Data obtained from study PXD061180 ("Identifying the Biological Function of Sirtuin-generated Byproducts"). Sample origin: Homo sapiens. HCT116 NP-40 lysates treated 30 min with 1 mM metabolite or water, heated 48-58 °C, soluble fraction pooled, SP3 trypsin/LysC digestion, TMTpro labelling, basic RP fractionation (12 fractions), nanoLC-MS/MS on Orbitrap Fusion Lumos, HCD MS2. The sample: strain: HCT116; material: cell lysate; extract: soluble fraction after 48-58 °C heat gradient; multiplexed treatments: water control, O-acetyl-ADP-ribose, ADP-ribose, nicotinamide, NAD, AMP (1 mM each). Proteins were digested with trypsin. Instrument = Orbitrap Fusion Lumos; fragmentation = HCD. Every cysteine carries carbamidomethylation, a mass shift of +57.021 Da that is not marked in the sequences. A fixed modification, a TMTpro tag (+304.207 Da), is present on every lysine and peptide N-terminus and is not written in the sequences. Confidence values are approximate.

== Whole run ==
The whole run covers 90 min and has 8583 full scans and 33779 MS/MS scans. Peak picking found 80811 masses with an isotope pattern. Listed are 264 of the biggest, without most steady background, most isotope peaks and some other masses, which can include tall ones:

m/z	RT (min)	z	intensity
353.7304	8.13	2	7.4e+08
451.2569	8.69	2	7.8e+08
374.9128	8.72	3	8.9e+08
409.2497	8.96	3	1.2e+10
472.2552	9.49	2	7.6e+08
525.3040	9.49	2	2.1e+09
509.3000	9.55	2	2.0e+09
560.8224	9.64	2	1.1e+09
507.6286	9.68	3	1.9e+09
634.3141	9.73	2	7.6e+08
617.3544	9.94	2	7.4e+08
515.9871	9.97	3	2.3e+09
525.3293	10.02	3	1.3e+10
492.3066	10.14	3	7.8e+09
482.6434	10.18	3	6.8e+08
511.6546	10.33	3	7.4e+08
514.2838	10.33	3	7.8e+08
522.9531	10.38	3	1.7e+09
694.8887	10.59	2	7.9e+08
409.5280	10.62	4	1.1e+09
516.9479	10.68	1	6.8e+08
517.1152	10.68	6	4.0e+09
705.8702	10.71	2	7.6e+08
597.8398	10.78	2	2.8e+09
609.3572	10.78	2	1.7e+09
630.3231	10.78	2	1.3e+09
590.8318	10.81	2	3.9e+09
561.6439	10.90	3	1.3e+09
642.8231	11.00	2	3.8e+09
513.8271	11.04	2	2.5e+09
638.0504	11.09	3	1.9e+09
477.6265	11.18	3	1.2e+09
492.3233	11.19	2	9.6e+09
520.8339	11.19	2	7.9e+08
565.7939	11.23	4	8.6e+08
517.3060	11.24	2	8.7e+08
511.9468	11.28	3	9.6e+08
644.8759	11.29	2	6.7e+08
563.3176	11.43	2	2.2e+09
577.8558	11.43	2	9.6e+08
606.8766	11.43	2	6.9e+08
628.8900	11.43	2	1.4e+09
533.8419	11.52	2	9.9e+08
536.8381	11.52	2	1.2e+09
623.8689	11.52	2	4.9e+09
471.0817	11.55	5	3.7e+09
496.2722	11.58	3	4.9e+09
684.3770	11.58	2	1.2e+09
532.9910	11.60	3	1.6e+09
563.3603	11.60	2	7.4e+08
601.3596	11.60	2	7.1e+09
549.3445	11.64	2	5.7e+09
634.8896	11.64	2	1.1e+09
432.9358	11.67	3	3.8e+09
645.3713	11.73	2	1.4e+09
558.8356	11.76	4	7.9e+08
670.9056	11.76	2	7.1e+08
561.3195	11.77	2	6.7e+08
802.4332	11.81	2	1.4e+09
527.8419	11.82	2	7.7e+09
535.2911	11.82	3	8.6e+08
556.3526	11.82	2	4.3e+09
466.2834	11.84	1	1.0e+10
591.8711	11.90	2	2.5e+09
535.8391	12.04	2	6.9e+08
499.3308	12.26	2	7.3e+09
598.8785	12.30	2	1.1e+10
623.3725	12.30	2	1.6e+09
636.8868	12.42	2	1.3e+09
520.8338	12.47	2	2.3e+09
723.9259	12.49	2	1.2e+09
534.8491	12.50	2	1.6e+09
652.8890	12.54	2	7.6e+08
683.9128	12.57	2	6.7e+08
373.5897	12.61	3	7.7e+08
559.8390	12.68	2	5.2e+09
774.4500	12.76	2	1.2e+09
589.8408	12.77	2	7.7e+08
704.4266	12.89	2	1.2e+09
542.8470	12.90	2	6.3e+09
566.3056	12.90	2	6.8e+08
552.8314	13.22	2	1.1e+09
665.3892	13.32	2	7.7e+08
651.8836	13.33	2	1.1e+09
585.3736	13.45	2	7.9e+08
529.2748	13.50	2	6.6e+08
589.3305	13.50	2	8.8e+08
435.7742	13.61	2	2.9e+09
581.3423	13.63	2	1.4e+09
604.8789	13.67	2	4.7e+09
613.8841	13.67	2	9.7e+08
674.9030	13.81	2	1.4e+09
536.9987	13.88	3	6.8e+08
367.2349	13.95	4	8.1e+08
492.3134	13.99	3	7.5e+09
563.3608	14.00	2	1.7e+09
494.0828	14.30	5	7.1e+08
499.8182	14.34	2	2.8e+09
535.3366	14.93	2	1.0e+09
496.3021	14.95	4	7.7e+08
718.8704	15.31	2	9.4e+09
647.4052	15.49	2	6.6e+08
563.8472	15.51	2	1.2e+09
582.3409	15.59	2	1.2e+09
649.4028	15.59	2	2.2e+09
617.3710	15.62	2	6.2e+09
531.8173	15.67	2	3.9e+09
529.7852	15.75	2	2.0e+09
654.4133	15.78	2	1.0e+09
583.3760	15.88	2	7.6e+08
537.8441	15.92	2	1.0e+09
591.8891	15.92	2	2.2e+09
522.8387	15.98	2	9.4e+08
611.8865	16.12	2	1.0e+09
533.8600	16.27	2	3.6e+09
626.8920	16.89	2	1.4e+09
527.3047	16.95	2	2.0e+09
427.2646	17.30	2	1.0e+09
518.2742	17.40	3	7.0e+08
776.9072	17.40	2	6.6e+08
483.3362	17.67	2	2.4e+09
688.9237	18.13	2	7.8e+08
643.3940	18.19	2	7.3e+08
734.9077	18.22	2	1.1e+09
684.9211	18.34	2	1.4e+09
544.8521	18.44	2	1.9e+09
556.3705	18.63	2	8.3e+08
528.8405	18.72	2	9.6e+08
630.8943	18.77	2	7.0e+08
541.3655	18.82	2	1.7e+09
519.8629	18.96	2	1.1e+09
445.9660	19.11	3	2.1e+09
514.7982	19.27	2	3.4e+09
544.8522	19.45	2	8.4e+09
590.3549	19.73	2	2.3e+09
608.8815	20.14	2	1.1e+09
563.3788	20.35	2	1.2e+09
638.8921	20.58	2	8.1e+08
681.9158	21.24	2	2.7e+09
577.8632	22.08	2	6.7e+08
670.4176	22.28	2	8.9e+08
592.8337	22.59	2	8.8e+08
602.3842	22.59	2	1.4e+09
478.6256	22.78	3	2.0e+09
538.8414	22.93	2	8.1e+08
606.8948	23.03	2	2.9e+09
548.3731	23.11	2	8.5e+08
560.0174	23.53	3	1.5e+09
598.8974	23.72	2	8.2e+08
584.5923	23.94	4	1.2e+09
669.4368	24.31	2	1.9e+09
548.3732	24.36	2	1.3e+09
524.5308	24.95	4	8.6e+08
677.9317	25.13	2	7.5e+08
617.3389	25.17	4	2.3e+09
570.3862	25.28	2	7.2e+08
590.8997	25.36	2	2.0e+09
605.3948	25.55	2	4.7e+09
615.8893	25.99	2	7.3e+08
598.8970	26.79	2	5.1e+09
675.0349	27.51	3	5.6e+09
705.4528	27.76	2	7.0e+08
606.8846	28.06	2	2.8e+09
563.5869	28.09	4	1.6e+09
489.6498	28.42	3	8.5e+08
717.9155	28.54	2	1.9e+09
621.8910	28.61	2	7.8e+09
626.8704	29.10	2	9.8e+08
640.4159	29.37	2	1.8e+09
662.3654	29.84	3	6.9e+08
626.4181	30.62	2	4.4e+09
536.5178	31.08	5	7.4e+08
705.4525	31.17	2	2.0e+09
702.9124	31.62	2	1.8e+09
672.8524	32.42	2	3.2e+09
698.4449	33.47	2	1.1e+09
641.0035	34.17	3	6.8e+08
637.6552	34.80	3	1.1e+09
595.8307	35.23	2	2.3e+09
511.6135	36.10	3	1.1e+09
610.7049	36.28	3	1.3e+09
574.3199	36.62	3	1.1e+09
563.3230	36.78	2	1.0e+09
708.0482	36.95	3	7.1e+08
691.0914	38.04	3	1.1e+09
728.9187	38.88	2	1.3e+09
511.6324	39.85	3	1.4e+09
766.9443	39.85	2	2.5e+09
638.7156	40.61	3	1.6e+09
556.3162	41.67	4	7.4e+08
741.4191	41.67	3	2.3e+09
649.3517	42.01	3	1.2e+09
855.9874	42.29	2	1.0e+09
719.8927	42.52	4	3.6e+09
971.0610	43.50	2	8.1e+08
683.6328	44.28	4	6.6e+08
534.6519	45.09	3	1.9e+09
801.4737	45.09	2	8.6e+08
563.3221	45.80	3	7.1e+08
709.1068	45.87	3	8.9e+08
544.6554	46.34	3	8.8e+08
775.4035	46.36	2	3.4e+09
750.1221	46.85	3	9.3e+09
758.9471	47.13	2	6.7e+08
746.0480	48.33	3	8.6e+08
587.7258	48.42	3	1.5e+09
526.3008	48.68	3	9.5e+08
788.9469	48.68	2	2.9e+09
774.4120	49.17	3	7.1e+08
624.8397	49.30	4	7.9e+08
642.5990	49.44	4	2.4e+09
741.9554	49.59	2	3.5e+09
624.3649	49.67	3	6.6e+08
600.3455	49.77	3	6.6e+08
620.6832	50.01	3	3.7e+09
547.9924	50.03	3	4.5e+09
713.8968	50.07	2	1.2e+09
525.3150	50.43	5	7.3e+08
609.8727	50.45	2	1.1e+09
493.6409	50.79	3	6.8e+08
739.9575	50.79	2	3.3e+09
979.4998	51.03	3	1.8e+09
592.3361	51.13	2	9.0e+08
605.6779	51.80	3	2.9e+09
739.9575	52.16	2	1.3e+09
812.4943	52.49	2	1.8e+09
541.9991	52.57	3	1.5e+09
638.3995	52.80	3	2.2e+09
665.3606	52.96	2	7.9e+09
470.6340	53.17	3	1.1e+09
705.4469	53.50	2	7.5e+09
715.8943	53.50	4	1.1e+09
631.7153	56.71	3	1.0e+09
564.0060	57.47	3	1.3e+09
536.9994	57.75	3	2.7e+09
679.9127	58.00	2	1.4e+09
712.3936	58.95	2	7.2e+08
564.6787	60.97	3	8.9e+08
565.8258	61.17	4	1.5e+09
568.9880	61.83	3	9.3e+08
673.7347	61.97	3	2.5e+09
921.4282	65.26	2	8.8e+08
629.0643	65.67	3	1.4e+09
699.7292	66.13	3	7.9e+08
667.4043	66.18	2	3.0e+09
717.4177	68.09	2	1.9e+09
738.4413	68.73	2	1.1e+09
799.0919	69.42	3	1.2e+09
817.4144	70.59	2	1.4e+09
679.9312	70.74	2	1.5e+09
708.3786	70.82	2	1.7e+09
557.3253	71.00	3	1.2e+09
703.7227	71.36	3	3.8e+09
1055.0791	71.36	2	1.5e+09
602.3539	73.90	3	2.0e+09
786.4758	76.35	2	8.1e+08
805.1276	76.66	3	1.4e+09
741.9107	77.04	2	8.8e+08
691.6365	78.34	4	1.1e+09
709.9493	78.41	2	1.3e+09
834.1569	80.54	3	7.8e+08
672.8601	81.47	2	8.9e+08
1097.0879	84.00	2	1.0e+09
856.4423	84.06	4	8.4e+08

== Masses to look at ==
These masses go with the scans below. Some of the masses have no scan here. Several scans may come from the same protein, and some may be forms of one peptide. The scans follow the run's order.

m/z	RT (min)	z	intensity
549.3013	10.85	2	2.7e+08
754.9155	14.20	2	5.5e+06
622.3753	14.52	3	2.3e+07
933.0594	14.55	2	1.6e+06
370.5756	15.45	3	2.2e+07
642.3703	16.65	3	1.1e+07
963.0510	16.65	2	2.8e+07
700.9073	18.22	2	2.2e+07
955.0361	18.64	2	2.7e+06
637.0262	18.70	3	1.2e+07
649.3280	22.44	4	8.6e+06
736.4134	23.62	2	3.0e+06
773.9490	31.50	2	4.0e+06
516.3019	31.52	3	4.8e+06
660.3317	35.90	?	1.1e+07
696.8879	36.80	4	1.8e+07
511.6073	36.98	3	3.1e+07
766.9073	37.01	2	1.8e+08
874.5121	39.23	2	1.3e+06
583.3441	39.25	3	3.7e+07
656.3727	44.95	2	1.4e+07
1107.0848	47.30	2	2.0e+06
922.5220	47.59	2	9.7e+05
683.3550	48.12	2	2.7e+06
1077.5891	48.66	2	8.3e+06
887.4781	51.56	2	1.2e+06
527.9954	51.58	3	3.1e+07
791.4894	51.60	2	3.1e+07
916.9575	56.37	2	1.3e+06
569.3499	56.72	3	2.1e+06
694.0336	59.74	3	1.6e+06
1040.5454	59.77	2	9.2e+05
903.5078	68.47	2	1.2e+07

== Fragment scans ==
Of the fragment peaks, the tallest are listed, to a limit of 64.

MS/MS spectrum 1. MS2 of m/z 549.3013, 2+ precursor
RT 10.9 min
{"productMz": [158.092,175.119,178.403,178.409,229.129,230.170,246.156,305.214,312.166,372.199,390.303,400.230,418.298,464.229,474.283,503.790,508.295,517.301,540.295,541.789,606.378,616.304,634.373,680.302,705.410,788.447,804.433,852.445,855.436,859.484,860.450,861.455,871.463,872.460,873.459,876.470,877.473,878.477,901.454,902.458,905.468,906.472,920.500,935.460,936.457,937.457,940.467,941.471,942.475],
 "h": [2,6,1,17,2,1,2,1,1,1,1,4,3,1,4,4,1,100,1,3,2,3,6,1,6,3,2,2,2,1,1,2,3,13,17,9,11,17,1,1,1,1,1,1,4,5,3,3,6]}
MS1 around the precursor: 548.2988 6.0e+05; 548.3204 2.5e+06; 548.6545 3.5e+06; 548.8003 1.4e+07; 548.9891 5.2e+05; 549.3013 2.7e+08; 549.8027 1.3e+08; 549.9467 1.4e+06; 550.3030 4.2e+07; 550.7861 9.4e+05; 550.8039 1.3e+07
Likeliest peptide: LSEAM[+15.9949]AR (probable, 90%)
Protein: DNA replication licensing factor MCM6 (MCM6, Q14566)
Fragment matches: prec-CH4SO 2+ (517.301), b(4) (705.410), b(3) (634.373), y(1) (175.119), y(4)-CH4SO (400.230), b(1) (418.298), b(5)-CH4SO (788.447), y(6)-CH4SO (616.304), a(3) (606.378), b(5) (852.445), y(2)-NH3 (229.129), y(2) (246.156), y(1)-NH3 (158.092), tag ion (305.214), b(6)-H2O isotope (906.472), y(4) (464.229), prec-H2O 2+ (540.295), a(1) (390.303), b(6)-H2O (905.468), b(6)-CH4SO (859.484), y(6) (680.302)

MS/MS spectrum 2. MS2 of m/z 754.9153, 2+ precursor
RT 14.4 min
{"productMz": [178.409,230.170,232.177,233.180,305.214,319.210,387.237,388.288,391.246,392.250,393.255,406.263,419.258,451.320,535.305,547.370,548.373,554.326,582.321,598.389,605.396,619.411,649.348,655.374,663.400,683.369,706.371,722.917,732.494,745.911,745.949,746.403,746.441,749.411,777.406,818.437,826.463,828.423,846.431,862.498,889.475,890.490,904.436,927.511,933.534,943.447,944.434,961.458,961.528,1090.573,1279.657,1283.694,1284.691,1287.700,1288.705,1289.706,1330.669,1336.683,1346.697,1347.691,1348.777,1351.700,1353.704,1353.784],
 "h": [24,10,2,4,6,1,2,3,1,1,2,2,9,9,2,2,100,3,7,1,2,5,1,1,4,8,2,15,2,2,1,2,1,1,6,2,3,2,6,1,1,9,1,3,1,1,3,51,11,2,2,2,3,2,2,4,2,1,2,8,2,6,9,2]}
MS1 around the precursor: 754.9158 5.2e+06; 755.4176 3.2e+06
Likeliest peptide: NYTYDPK (secure, 99%)
Protein: Glycogenin-1 (GYG1, P46976)
Fragment matches: y(2) (548.373), b(5) (961.458), b(1) (419.258), y(1) (451.320), b(3) (683.369), b(2) (582.321), b(4) (846.431), tag ion (305.214), y(3) (663.400), y(4) (826.463), y(5) (927.511), a(2) (554.326), b(5)-NH3 (944.434), y(6) (1090.573), a(4) (818.437), prec-H2O 2+ (745.911), prec-NH3 2+ (746.403), b(4)-H2O (828.423), a(3) (655.374), b(5)-H2O (943.447)

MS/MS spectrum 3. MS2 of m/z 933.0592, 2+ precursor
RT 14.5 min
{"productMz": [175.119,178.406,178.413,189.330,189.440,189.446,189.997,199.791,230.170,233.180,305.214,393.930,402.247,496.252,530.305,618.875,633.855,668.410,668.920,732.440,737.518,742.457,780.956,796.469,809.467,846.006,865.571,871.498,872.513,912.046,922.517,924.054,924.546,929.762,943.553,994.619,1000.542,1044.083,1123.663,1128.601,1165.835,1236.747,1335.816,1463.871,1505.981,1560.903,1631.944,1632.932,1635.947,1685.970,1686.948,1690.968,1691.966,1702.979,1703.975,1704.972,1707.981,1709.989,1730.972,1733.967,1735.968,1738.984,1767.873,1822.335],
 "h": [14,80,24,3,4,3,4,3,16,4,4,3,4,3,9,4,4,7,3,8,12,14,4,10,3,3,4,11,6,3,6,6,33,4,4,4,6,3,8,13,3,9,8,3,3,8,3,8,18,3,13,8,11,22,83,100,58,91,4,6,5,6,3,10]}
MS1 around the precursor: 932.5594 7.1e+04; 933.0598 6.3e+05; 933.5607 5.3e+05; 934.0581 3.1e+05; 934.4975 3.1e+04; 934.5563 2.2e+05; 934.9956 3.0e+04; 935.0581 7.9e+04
Likeliest peptide: KQEELVQQVR (secure, 99%)
Protein: Methyl-CpG-binding domain protein 3 (MBD3, O95983)
Fragment matches: prec-NH3 2+ (924.546), y(1) (175.119), y(6) (742.457), y(9) (1128.601), b(1) (737.518), y(7) (871.498), b(8) 2+ (796.469), b(5) (1236.747), y(4) (530.305), b(7) 2+ (732.440), b(6) (1335.816), b(4) (1123.663), b(6) 2+ (668.410), prec-H2O 2+ (924.054), y(8) (1000.542), b(5) 2+ (618.875), b(3) (994.619), tag ion (305.214), y(3) (402.247), b(2) (865.571), b(7) (1463.871), b(9) 2+ (846.006)

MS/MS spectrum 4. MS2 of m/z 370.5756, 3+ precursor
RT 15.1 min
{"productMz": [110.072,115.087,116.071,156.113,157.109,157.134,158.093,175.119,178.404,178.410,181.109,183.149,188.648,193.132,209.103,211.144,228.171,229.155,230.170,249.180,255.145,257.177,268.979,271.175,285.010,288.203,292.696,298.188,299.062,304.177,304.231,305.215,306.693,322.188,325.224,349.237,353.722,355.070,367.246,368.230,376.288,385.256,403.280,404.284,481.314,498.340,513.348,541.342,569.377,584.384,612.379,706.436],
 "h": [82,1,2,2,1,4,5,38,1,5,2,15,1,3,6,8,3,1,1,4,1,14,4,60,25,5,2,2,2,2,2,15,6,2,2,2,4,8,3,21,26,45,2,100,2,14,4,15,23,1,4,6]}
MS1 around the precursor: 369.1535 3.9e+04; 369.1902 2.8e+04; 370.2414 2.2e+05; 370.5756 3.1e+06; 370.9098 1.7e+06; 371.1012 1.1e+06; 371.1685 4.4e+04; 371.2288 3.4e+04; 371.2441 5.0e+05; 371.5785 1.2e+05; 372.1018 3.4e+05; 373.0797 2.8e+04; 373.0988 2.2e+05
Likeliest peptide: VHAIPLR (secure, 99%)
Protein: Guanine nucleotide-binding protein G(I)/G(S)/G(T) subunit beta-2 (GNB2, P62879) (or a close relative)
Fragment matches: b(1) (404.284), imm(H) (110.072), b(2) 2+ (271.175), y(3) (385.256), y(1) (175.119), a(1) (376.288), y(5) (569.377), y(3)-NH3 (368.230), b(2) (541.342), internal-IP-CO (183.149), tag ion (305.215), y(4) (498.340), internal-IP (211.144), b(3) 2+ (306.693), y(6) (706.436), internal-HA (209.103), y(2) (288.203), y(1)-NH3 (158.093), a(2) (513.348), b(3) (612.379), y(6) 2+ (353.722), y(3)-H2O (367.246), y(3) 2+ (193.132), internal-HA-CO (181.109), internal-HAI (322.188), y(4)-NH3 (481.314), a(3) (584.384), y(1)-H2O (157.109)

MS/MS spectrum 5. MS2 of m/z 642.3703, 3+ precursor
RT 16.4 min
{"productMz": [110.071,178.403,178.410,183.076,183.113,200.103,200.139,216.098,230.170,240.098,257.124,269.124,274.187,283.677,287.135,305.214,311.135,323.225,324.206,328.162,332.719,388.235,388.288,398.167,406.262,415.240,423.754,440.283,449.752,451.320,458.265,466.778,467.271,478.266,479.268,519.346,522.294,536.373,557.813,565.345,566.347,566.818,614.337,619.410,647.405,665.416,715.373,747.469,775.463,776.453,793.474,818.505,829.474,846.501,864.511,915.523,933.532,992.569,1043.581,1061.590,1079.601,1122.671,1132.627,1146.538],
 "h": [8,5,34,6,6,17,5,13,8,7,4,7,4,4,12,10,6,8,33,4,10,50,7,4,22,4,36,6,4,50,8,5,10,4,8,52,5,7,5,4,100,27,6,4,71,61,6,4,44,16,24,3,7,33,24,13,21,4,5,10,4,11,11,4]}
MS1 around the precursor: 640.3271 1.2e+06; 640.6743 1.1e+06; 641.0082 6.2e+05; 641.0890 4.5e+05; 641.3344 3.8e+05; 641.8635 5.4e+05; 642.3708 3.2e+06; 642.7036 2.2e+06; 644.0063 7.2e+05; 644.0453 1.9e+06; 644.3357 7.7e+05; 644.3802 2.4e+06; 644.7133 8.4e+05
Likeliest peptide: TLQQASQAQVDK (secure, 99%)
Protein: Importin subunit beta-1 (KPNB1, Q14974)
Fragment matches: y(2) (566.347), b(3) (647.405), y(3) (665.416), b(2) (519.346), y(4)-H2O 2+ (388.235), y(1) (451.320), b(4) (775.463), y(5)-H2O 2+ (423.754), y(3)-H2O 2+ (324.206), b(5) (846.501), y(8)-H2O 2+ (566.818), y(5) (864.511), y(4) (793.474), b(1) (406.262), b(6) (933.532), internal-QA (200.103), y(4)-NH3 (776.453), internal-SQ (216.098), b(6)-H2O (915.523), internal-QAS (287.135), b(8) (1132.627), b(7) (1061.590), tag ion (305.214), internal-QAS-H2O (269.124), b(5)-NH3 (829.474), b(7)-H2O (1043.581), y(6) (992.569), internal-QQ (257.124), a(3) (619.410), y(2) 2+ (283.677), a(4) (747.469), internal-QQA (328.162), y(7) (1079.601), a(5) (818.505)

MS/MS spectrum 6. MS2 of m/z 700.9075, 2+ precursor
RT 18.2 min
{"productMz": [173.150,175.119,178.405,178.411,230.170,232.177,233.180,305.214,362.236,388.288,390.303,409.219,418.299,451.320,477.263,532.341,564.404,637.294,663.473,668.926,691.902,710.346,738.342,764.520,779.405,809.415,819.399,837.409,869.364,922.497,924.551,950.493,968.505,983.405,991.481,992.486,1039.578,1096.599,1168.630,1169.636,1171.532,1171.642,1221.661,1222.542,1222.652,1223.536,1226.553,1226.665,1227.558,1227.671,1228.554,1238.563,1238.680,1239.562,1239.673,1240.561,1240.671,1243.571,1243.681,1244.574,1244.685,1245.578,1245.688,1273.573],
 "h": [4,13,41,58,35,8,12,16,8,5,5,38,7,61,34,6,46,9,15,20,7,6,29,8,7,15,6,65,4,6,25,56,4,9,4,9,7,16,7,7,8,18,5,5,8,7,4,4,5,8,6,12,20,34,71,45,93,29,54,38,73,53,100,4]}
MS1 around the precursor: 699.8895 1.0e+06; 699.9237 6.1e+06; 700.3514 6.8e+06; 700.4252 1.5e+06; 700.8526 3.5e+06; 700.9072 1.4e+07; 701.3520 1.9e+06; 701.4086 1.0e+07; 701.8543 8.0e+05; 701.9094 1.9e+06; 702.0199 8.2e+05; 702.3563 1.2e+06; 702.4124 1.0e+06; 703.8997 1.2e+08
Likeliest peptide: GDCTVLK (secure, 99%)
Protein: Long-chain-fatty-acid--CoA ligase 4 (ACSL4, O60488)
Fragment matches: b(5) (837.409), y(1) (451.320), b(6) (950.493), y(2) (564.404), b(2) (477.263), b(4) (738.342), y(5) (924.551), tag ion (305.214), y(3) (663.473), a(5) (809.415), b(3) (637.294), y(4) (764.520), b(1) (362.236), y(6) (1039.578), prec-H2O 2+ (691.902), b(5)-H2O (819.399), a(4) (710.346), a(6) (922.497)

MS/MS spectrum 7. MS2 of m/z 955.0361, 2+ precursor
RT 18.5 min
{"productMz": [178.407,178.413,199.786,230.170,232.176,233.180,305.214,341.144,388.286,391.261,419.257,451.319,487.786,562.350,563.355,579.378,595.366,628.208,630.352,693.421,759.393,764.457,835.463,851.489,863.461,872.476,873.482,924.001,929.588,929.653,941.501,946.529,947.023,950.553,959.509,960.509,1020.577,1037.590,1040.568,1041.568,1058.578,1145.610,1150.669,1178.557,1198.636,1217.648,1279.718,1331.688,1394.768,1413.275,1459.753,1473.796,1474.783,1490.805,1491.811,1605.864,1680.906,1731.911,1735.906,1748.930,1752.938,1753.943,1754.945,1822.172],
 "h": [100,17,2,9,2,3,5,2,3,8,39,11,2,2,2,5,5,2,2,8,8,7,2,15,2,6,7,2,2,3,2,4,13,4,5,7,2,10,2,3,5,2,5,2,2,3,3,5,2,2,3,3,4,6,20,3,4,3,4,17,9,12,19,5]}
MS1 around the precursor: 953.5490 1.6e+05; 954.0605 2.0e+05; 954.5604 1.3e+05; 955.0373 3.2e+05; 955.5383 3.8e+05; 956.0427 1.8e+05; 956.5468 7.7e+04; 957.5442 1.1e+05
Likeliest peptide: NPNELSVSANQK (secure, 99%)
Protein: Dynamin-binding protein (DNMBP, Q6XZF7)
Fragment matches: b(1) (419.257), y(5) (851.489), y(1) (451.319), y(7) (1037.590), b(4) (759.393), y(3) (693.421), a(1) (391.261), y(4) (764.457), b(5) (872.476), y(11) (1490.805), y(8) (1150.669), tag ion (305.214), y(2) (579.378), b(6) (959.509), b(7) (1058.578), y(6) (950.553), y(11)-NH3 (1473.796), y(9) (1279.718), b(6)-H2O (941.501), b(8) (1145.610), b(3) (630.352), b(9)-H2O (1198.636), b(7)-H2O (1040.568), internal-PNE (341.144), y(2)-NH3 (562.350)

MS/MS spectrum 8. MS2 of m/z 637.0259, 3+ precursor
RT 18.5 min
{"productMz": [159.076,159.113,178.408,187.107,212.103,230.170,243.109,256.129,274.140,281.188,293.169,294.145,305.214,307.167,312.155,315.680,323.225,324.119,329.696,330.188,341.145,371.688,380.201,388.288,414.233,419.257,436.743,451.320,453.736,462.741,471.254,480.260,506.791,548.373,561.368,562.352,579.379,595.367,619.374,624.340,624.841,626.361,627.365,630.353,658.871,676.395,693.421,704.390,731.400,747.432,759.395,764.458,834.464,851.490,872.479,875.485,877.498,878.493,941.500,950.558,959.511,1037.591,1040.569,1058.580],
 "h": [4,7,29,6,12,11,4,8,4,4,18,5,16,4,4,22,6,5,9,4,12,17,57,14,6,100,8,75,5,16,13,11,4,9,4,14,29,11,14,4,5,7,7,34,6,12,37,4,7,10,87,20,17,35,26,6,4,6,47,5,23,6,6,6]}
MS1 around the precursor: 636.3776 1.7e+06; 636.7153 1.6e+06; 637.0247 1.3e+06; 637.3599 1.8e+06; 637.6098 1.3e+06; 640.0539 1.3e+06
The same neutral mass as scan 7, in a different charge state and at about the same time. Shared peaks include that scan's b(7), y(1), y(2), y(3), y(4), y(5), y(6) and y(7).
Likeliest peptide: NPNELSVSANQK (secure, 99%)
Protein: Dynamin-binding protein (DNMBP, Q6XZF7)
Fragment matches: b(1) (419.257), b(4) (759.395), y(1) (451.320), b(6)-H2O (941.500), y(3) (693.421), y(5) (851.490), b(3) (630.353), y(2) (579.379), b(5) (872.479), b(6) (959.511), y(4) (764.458), y(5)-NH3 (834.464), tag ion (305.214), y(2)-NH3 (562.352), internal-PN (212.103), internal-PNE (341.145), y(3)-NH3 (676.395), y(4)-NH3 (747.432), internal-SVS-H2O (256.129), a(4) (731.400), internal-SV-CO (159.113), b(7)-H2O (1040.569), internal-SV (187.107), y(7) (1037.591), b(7) (1058.580), y(6) (950.558), y(2)-H2O (561.368), internal-SVS (274.140), internal-NQ (243.109), internal-SA (159.076)

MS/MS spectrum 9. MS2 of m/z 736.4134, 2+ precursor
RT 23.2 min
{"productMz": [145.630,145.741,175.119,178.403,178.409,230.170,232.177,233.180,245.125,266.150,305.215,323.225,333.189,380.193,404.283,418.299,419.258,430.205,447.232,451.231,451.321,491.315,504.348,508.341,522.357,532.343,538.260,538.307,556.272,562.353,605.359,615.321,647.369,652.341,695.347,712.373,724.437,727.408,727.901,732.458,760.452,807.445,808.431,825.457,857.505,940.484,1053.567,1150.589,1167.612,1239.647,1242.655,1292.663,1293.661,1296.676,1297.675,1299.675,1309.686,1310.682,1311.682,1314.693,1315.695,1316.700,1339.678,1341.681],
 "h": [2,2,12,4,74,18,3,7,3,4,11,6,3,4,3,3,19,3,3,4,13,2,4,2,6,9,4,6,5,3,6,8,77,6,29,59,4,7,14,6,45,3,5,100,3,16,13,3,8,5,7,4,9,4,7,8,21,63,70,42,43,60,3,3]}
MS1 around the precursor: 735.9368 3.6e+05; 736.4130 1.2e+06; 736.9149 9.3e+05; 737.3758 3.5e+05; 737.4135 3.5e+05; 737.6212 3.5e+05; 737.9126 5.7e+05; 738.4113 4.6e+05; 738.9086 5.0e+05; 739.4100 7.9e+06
Likeliest peptide: NLDIPPANASR (secure, 99%)
Protein: RNA-binding protein 12 (RBM12, Q9NTZ6)
Fragment matches: y(8) (825.457), b(3) (647.369), y(7) (712.373), b(4) (760.452), y(7)-NH3 (695.347), b(1) (419.258), y(9) (940.484), prec-NH3 2+ (727.901), y(10) (1053.567), y(1) (175.119), tag ion (305.215), b(2) (532.343), y(6) (615.321), prec-H2O 2+ (727.408), a(4) (732.458), y(8)-NH3 (808.431), internal-PPAN (380.193), a(2) (504.348), internal-PPANA (451.231), internal-PPANAS (538.260), internal-PPA (266.150), y(8)-H2O (807.445), y(4)-NH3 (430.205), y(3) (333.189), y(2)-NH3 (245.125), b(5) (857.505), y(4) (447.232)

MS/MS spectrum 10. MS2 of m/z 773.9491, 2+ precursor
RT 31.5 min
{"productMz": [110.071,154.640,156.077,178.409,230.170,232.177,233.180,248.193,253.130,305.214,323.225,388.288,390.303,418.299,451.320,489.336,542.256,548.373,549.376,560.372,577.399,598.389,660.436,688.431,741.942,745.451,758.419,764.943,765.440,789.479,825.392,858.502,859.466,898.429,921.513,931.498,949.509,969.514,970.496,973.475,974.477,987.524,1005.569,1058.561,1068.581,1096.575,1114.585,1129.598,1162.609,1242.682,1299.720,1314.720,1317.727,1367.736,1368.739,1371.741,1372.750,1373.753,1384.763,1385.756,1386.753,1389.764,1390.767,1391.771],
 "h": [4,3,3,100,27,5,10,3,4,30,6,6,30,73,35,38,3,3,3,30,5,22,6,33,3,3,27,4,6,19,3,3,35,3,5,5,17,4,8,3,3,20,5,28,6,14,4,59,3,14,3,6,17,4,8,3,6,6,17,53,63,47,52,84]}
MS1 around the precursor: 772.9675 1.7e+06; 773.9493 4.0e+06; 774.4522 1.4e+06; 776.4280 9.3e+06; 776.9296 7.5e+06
Likeliest peptide: IAAQTCFK (secure, 99%)
Protein: Long-chain-fatty-acid--CoA ligase 4 (ACSL4, O60488)
Fragment matches: b(1) (418.299), y(7) (1129.598), b(2) (489.336), y(4) (859.466), y(1) (451.320), b(4) (688.431), b(3) (560.372), a(1) (390.303), tag ion (305.214), y(6) (1058.561), y(3) (758.419), y(2) (598.389), y(5) (987.524), b(5) (789.479), b(6) (949.509), b(7) (1096.575), y(5)-NH3 (970.496), prec-NH3 2+ (765.440), a(4) (660.436), a(7) (1068.581), a(6) (921.513), b(6)-H2O (931.498), prec-H2O 2+ (764.943), y(5)-H2O (969.514)

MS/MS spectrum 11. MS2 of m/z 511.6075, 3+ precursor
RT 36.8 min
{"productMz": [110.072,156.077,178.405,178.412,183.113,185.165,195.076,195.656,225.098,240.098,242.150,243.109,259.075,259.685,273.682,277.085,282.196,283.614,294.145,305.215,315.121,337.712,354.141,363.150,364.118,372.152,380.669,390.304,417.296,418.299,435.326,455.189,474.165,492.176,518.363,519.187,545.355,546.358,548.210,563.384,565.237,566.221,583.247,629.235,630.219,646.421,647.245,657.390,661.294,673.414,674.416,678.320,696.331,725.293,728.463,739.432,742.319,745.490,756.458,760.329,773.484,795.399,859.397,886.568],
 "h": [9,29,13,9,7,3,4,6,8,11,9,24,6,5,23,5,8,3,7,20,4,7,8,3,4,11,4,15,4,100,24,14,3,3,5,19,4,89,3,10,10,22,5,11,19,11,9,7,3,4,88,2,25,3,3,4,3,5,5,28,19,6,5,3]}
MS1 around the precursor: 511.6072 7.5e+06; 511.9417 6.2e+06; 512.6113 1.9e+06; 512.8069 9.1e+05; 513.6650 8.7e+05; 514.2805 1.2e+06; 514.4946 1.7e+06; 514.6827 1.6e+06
Likeliest peptide: LQQVLQM[+15.9949]ESH (secure, 99%)
Protein: Importin subunit beta-1 (KPNB1, Q14974)
Fragment matches: b(1) (418.299), b(2) (546.358), b(3) (674.416), y(1) (156.077), y(6) (760.329), y(6)-CH4SO (696.331), y(2) (243.109), tag ion (305.215), y(5)-NH3 (630.219), b(4) (773.484), y(4) (519.187), a(1) (390.304), y(4)-CH4SO (455.189), a(3) (646.421), y(5)-H2O (629.235), y(3) (372.152), internal-LQ (242.150), imm(H) (110.072), y(5) (647.245), y(3)-H2O (354.141), y(2)-H2O (225.098), b(3)-NH3 (657.390), y(7)-CH4SO (795.399), internal-M[+15.9949]E-H2O (259.075), y(7) (859.397), y(5)-CH4SO (583.247), a(4) (745.490), b(4)-NH3 (756.458), a(2) (518.363), internal-M[+15.9949]E (277.085), y(5)-H2O 2+ (315.121), y(6) 2+ (380.669), internal-M[+15.9949]ES (364.118), internal-QM[+15.9949]ES (492.176), y(6)-H2O (742.319), b(5) (886.568)

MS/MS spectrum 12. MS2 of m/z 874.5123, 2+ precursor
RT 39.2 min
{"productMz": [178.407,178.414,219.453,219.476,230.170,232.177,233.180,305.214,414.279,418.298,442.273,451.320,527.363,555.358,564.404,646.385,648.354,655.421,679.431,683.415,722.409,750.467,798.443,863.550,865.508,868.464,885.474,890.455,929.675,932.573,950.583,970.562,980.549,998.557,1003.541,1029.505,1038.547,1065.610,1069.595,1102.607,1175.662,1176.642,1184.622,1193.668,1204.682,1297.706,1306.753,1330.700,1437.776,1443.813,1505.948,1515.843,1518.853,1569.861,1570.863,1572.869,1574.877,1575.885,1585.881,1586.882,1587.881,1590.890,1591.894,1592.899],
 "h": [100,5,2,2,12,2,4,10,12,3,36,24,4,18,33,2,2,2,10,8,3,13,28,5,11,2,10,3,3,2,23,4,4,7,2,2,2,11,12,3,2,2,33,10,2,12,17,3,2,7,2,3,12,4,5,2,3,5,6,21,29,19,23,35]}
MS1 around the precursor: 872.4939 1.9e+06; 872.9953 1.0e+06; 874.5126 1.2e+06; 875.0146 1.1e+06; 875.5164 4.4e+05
Likeliest peptide: HLQDSLADLK (secure, 99%)
Protein: Dynamin-binding protein (DNMBP, Q6XZF7)
Fragment matches: b(1) (442.273), b(8) (1184.622), y(2) (564.404), b(4) (798.443), y(1) (451.320), y(6) (950.583), b(2) (555.358), y(9) (1306.753), y(4) (750.467), b(7) (1069.595), a(1) (414.279), b(9) (1297.706), y(7) (1065.610), prec-H2O 2+ (865.508), y(8) (1193.668), y(3) (679.431), b(5) (885.474), tag ion (305.214), b(3) (683.415), b(6) (998.557), y(5) (863.550), a(2) (527.363), a(6) (970.562), b(6)-H2O (980.549), y(8)-H2O (1175.662), y(8)-NH3 (1176.642), a(3) (655.421), y(6)-H2O (932.573)

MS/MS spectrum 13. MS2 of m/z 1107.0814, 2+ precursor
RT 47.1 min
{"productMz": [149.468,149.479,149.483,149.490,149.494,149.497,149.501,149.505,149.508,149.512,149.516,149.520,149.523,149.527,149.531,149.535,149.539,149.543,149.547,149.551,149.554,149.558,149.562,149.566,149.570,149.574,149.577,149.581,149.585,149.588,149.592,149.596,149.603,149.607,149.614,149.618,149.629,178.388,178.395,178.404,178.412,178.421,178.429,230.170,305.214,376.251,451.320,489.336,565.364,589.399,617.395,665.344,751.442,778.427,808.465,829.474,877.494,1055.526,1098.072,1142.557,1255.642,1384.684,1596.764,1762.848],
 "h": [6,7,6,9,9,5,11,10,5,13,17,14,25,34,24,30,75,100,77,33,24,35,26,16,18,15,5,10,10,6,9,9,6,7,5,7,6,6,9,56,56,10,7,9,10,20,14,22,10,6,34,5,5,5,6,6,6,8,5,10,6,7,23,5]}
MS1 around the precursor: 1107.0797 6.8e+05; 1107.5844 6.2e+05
Likeliest peptide: AIQPDELSSCGWNK (secure, 99%)
Protein: Ras-specific guanine nucleotide-releasing factor RalGPS2 (RALGPS2, Q86X27)
Fragment matches: b(3) (617.395), y(11) (1596.764), b(2) (489.336), b(1) (376.251), y(1) (451.320), tag ion (305.214), y(2) (565.364), y(7) (1142.557), y(6) (1055.526), y(9) (1384.684), y(4) (808.465), a(3) (589.399), b(5) (829.474), y(8) (1255.642), y(3) (751.442), b(13) (1762.848), prec-H2O 2+ (1098.072)

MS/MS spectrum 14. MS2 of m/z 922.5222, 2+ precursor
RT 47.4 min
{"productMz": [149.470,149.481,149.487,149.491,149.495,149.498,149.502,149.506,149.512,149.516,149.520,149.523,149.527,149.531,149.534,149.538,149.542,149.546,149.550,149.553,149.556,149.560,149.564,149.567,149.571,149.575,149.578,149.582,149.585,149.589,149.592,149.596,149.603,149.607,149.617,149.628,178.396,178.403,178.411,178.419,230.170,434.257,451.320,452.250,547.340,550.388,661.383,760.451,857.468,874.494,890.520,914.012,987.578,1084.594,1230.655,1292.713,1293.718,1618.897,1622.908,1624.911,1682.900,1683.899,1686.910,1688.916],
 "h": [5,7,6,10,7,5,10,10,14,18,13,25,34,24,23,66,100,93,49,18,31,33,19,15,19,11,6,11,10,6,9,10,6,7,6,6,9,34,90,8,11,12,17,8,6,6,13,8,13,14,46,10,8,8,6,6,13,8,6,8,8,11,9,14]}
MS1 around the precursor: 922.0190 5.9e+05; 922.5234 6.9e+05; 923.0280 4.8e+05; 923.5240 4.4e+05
Likeliest peptide: EINVNINEYK (probable, 90%)
Protein: Dynamin-binding protein (DNMBP, Q6XZF7)
Fragment matches: y(1) (451.320), b(5) (874.494), y(4) (857.468), b(3) (661.383), b(1) (434.257), prec-NH3 2+ (914.012), b(4) (760.451), b(6) (987.578), y(6) (1084.594), b(2) (547.340), b(8) (1230.655)

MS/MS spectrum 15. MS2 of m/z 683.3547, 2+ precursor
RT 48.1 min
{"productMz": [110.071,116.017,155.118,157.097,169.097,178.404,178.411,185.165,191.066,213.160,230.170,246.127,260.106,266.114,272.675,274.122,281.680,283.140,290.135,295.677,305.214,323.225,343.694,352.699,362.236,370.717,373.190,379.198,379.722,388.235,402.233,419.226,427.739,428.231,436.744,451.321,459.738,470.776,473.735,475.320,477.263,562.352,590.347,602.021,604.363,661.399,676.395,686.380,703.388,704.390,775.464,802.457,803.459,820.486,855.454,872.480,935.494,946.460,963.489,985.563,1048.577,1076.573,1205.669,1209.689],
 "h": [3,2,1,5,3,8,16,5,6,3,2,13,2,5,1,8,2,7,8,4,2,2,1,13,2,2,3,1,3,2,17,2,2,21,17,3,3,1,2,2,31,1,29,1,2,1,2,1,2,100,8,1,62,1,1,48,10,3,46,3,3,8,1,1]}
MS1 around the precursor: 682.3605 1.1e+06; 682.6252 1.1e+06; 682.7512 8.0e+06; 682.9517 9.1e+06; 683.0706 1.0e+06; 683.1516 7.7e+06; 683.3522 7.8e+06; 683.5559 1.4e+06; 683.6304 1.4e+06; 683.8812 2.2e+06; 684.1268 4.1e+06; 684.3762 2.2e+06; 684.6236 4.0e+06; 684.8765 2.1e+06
Likeliest peptide: GDINVCIVGD (secure, 99%)
Protein: DNA replication licensing factor MCM6 (MCM6, Q14566)
Fragment matches: b(4) (704.390), b(5) (803.459), b(6) (963.489), b(2) (477.263), b(3) (590.347), internal-CI-CO (246.127), a(6) (935.494), y(3) (290.135), b(7) (1076.573), a(5) (775.464), internal-CI (274.122), y(2) (191.066), internal-IV-CO (185.165), internal-VG (157.097), internal-IV (213.160), internal-VCI (373.190), a(7) (1048.577), b(6)-NH3 (946.460), internal-VC (260.106), a(4) (676.395), b(1) (362.236), tag ion (305.214), a(3) (562.352), b(4)-H2O (686.380)

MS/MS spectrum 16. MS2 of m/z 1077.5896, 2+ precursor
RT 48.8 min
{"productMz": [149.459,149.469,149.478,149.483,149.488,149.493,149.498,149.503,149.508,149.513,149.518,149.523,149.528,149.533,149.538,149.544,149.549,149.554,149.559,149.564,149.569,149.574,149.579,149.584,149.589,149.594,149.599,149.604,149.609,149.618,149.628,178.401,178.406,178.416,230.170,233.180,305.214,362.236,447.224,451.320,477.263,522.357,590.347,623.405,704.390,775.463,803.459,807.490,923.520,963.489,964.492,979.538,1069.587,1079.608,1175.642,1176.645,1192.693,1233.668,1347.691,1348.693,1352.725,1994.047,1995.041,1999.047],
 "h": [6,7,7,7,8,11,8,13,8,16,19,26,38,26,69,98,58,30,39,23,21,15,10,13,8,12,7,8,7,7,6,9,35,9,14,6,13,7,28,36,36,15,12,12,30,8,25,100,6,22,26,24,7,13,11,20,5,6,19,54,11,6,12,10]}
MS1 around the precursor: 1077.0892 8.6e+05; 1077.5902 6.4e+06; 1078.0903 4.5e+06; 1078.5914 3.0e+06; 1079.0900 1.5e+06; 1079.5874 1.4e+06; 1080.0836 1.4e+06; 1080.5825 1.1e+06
Compared with scan 15, the neutral mass is about 788.47 Da heavier. Recurring here: scan 15's b(1), b(2), b(3), b(4), b(5) and b(6). Moved by the same mass: that scan's y(2) to 979.538 (y(7) here).
Likeliest peptide: GDINVCIVGDPSTAK (secure, 99%)
Protein: DNA replication licensing factor MCM6 (MCM6, Q14566)
Fragment matches: y(5) (807.490), b(2) (477.263), y(1) (451.320), b(4) (704.390), b(6) isotope (964.492), b(5) (803.459), y(7) (979.538), b(6) (963.489), b(10) (1347.691), y(2) (522.357), tag ion (305.214), y(3) (623.405), b(3) (590.347), b(8) (1175.642), a(5) (775.463), b(1) (362.236)

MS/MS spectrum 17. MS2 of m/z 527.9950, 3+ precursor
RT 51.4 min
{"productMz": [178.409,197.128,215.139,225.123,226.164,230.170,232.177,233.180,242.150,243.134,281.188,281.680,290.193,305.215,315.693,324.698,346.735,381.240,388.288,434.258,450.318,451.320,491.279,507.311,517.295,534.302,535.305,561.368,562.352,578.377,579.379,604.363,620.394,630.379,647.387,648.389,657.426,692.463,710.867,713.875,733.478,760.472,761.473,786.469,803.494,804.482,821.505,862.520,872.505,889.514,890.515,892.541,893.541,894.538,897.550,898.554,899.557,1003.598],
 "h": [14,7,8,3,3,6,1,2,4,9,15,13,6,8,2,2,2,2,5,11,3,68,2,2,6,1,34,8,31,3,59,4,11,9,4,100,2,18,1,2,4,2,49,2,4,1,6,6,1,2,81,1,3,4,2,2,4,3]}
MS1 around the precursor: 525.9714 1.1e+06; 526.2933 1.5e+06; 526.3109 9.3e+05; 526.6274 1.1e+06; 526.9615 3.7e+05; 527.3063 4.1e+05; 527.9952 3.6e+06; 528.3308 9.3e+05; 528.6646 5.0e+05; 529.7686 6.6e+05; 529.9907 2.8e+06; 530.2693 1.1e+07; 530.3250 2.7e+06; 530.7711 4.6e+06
Likeliest peptide: ETLLEIQK (secure, 99%)
Protein: Chloride channel CLIC-like protein 1 (CLCC1, Q96S66)
Fragment matches: b(3) (648.389), b(5) (890.515), y(1) (451.320), y(2) (579.379), b(4) (761.473), b(2) (535.305), y(2)-NH3 (562.352), y(3) (692.463), y(2)-NH3 2+ (281.680), b(1) (434.258), a(3) (620.394), b(3)-H2O (630.379), internal-LE (243.134), internal-TL (215.139), tag ion (305.215), y(2)-H2O (561.368), internal-TL-H2O (197.128), b(2)-H2O (517.295), y(4) (821.505), y(2) 2+ (290.193), a(5) (862.520), y(4)-H2O (803.494), a(4) (733.478), internal-IQ (242.150), b(6) (1003.598), y(1) 2+ (226.164), internal-LE-H2O (225.123), y(3) 2+ (346.735), a(2) (507.311), y(4)-NH3 (804.482), b(5)-H2O (872.505)

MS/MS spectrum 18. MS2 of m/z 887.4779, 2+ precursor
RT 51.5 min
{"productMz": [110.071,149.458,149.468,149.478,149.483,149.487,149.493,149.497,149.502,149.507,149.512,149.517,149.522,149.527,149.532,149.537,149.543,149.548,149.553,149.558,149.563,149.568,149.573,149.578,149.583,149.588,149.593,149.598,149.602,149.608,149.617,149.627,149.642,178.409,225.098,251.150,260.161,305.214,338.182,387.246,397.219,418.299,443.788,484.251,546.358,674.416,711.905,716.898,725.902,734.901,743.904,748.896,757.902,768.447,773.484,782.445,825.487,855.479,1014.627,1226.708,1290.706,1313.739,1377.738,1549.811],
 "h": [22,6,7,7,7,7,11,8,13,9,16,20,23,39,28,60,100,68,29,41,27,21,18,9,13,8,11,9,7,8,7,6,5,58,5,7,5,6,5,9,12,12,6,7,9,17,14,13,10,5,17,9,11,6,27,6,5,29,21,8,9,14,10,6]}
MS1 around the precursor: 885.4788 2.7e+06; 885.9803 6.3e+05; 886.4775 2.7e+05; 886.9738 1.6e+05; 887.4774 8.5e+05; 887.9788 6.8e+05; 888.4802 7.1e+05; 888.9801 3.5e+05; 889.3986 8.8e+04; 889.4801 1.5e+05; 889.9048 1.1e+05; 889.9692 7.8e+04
Compared with scan 11, this peptide measures about 241.14 Da heavier. Recurring here: scan 11's b(1), b(2), b(3) and b(4). Moved by the same mass: that scan's y(1) to 397.219 (y(3) here), y(2) to 484.251 (y(4) here).
Likeliest peptide: LQQVLQM[+15.9949]ESHIQ (secure, 99%)
Protein: Importin subunit beta-1 (KPNB1, Q14974)
Fragment matches: prec-CH4SO 2+ (855.479), b(4) (773.484), imm(H) (110.071), b(6) (1014.627), b(3) (674.416), b(9)-CH4SO (1313.739), y(3) (397.219), b(1) (418.299), b(10) 2+ (757.902), b(9) (1377.738), b(2) (546.358), b(10)-H2O 2+ (748.896), b(8) (1290.706), b(8)-CH4SO (1226.708), y(4) (484.251), tag ion (305.214), y(2) (260.161)

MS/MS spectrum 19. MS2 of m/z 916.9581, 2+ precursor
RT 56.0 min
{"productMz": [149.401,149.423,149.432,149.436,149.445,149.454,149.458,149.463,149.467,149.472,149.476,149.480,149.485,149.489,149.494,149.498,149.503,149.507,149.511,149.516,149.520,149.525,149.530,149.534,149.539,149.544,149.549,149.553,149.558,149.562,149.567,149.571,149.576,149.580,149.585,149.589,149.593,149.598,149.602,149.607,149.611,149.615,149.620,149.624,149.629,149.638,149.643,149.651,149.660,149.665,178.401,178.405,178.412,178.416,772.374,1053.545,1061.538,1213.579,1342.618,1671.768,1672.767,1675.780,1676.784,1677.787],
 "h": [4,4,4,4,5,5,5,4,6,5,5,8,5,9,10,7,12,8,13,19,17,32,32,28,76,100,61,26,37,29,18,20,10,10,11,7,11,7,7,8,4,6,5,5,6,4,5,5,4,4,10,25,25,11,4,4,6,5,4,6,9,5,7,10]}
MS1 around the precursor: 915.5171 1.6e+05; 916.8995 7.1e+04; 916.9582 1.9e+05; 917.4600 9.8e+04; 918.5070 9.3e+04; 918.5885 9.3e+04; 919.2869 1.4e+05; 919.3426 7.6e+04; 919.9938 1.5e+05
Likeliest peptide: WECPALPQGWER (probable, 90%)
Protein: Methyl-CpG-binding domain protein 3 (MBD3, O95983)
Fragment matches: b(6) (1061.538), y(10) (1213.579), y(9) (1053.545), y(11) (1342.618), y(6) (772.374)

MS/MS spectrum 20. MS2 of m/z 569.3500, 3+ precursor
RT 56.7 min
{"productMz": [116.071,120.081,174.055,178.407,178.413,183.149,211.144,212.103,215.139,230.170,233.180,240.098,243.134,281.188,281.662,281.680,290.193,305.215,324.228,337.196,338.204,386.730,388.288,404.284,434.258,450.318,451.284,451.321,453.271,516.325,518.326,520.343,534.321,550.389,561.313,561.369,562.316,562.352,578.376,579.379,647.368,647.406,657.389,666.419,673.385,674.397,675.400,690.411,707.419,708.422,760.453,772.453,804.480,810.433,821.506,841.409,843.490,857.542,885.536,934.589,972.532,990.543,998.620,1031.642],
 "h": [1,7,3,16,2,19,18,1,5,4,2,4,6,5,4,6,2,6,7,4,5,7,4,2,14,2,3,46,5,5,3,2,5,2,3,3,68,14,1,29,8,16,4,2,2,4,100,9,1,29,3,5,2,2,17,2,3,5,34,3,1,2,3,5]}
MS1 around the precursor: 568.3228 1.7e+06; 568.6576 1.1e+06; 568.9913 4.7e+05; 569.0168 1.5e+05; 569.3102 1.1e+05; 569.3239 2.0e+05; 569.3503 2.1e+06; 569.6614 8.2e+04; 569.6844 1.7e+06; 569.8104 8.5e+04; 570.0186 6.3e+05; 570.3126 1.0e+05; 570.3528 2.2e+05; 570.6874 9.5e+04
Likeliest peptide: EQIPLLEQK (secure, 99%)
Protein: Methylmalonic aciduria type A protein, mitochondrial (MMAA, Q8IVH4)
Fragment matches: b(3) (675.400), b(2) (562.316), y(1) (451.321), b(5) (885.536), y(3) (708.422), y(2) (579.379), internal-IP-CO (183.149), internal-IP (211.144), y(4) (821.506), a(3) (647.406), b(1) (434.258), y(2)-NH3 (562.352), y(3)-H2O (690.411), internal-IPL (324.228), y(2)-NH3 2+ (281.680), internal-LE (243.134), tag ion (305.215), a(5) (857.542), y(6) (1031.642), internal-LE-CO (215.139), b(4) (772.453), a(2) (534.321), internal-PLLE (453.271), y(6) 2+ (516.325), b(3)-H2O (657.389), y(2)-H2O (561.369), y(5) (934.589), b(6) (998.620), y(2) 2+ (290.193), y(4)-NH3 (804.480)

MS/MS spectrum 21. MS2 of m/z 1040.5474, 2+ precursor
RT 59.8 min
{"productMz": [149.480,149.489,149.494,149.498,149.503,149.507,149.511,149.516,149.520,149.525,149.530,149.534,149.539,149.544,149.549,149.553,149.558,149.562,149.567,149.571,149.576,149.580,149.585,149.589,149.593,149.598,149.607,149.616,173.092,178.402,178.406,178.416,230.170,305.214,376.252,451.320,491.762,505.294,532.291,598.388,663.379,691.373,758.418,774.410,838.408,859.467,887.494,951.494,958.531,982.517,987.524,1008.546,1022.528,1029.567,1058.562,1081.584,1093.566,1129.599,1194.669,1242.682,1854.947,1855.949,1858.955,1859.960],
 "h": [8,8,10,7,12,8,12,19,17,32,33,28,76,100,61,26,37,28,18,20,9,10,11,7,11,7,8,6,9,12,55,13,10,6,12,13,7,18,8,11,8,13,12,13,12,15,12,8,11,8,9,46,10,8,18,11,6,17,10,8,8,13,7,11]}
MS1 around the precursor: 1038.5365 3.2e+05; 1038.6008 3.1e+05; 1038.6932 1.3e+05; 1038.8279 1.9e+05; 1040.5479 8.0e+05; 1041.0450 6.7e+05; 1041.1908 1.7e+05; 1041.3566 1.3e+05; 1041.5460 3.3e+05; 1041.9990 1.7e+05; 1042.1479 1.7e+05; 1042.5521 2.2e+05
Compared with scan 10, this peptide measures about 533.20 Da heavier. Shared peaks include scan 10's y(1), y(2), y(3), y(4), y(5), y(6) and y(7). Moved by the same mass: that scan's b(1) to 951.494 (b(5) here), b(2) to 1022.528 (b(6) here), b(3) to 1093.566 (b(7) here).
Likeliest peptide: AEWM[+15.9949]IAAQTCFK (secure, 99%)
Protein: Long-chain-fatty-acid--CoA ligase 4 (ACSL4, O60488)
Fragment matches: prec-CH4SO 2+ (1008.546), y(6) (1058.562), b(2) (505.294), y(7) (1129.599), y(4) (859.467), b(4)-CH4SO (774.410), y(1) (451.320), b(3) (691.373), b(1) (376.252), b(4) (838.408), y(3) (758.418), b(5)-CH4SO (887.494), y(2) (598.388), b(6)-CH4SO (958.531), b(6) (1022.528), y(5) (987.524), b(5) (951.494), y(8) (1242.682), b(7)-CH4SO (1029.567), a(3) (663.379), tag ion (305.214), b(7) (1093.566)

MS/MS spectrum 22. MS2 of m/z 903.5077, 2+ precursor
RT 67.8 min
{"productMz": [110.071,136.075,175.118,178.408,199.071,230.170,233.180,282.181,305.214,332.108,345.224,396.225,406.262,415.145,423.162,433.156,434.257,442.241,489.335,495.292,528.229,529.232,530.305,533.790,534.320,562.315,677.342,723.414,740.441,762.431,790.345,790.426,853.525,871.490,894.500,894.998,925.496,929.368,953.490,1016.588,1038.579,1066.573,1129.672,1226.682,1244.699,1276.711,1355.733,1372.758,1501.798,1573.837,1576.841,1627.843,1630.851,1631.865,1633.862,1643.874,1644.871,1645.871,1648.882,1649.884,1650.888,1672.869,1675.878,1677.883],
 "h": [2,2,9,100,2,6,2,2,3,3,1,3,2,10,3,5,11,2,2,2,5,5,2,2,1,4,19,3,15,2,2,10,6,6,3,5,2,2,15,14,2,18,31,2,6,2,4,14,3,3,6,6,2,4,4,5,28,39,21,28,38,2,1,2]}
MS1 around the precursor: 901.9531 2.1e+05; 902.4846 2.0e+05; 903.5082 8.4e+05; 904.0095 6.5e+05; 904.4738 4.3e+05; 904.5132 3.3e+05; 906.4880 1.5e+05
Likeliest peptide: EQDIYLPIANVAR (secure, 99%)
Protein: Nuclear transcription factor Y subunit beta (NFYB, P25208)
Fragment matches: y(10) (1129.672), b(3) (677.342), b(6) (1066.573), y(7) (740.441), b(5) (953.490), y(12) (1372.758), y(9) (1016.588), b(1) (434.257), b(4) (790.426), y(1) (175.118), y(11) (1244.699), y(8) (853.525), prec-NH3 2+ (894.998), y(12)-NH3 (1355.733), b(2) (562.315), tag ion (305.214), internal-PIAN (396.225), y(7)-NH3 (723.414), prec-H2O 2+ (894.500), internal-PIANV (495.292), y(4)-NH3 (442.241), b(8) (1276.711), a(1) (406.262), imm(Y) (136.075), y(5) (530.305), a(6) (1038.579), a(5) (925.496), a(4) (762.431), y(11)-H2O (1226.682), internal-PIA (282.181), a(2) (534.320), y(3) (345.224)

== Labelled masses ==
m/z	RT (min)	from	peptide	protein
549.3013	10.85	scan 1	LSEAM[+15.9949]AR	MCM6
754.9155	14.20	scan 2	NYTYDPK	GYG1
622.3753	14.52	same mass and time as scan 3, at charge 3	KQEELVQQVR	MBD3
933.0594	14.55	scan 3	KQEELVQQVR	MBD3
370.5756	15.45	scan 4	VHAIPLR	GNB2 (or a close relative)
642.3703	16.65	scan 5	TLQQASQAQVDK	KPNB1
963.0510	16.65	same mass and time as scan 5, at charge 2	TLQQASQAQVDK	KPNB1
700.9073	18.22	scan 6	GDCTVLK	ACSL4
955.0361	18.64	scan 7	NPNELSVSANQK	DNMBP
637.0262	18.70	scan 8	NPNELSVSANQK	DNMBP
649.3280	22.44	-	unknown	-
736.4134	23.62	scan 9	NLDIPPANASR	RBM12
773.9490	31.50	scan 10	IAAQTCFK	ACSL4
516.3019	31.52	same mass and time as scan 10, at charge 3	IAAQTCFK	ACSL4
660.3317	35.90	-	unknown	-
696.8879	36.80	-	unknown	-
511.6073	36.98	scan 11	LQQVLQM[+15.9949]ESH	KPNB1
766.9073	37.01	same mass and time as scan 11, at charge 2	LQQVLQM[+15.9949]ESH	KPNB1
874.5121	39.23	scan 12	HLQDSLADLK	DNMBP
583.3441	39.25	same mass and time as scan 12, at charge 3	HLQDSLADLK	DNMBP
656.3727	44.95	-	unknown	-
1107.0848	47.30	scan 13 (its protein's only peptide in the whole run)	AIQPDELSSCGWNK	RALGPS2 (rests on one peptide)
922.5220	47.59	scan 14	EINVNINEYK	DNMBP
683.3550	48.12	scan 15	GDINVCIVGD	MCM6
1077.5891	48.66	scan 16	GDINVCIVGDPSTAK	MCM6
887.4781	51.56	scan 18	LQQVLQM[+15.9949]ESHIQ	KPNB1
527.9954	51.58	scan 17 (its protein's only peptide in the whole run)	ETLLEIQK	CLCC1 (rests on one peptide)
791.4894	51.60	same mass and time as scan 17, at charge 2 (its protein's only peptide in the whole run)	ETLLEIQK	CLCC1 (rests on one peptide)
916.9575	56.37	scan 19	WECPALPQGWER	MBD3
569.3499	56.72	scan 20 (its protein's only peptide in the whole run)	EQIPLLEQK	MMAA (rests on one peptide)
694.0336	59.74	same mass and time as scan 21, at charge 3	AEWM[+15.9949]IAAQTCFK	ACSL4
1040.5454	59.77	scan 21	AEWM[+15.9949]IAAQTCFK	ACSL4
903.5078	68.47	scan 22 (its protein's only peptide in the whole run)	EQDIYLPIANVAR	NFYB (rests on one peptide)

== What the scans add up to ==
- Scans 1, 15 and 16: 3 peptides of DNA replication licensing factor MCM6 (MCM6, Q14566). These scans cover residues 388-402 and 627-633 of its 821 residues.
- Scans 3 and 19: 2 peptides of Methyl-CpG-binding domain protein 3 (MBD3, O95983). These scans cover residues 6-17 and 227-236 of its 291 residues.
- Scans 5, 11 and 18: 3 peptides of Importin subunit beta-1 (KPNB1, Q14974). These scans cover residues 558-569 and 738-749 of its 876 residues.
- Scans 6, 10 and 21: 3 peptides of Long-chain-fatty-acid--CoA ligase 4 (ACSL4, O60488). These scans cover residues 161-172 and 361-367 of its 711 residues.
- Scans 7, 8, 12 and 14: 3 peptides of Dynamin-binding protein (DNMBP, Q6XZF7). These scans cover residues 892-901, 959-968 and 1528-1539 of its 1577 residues.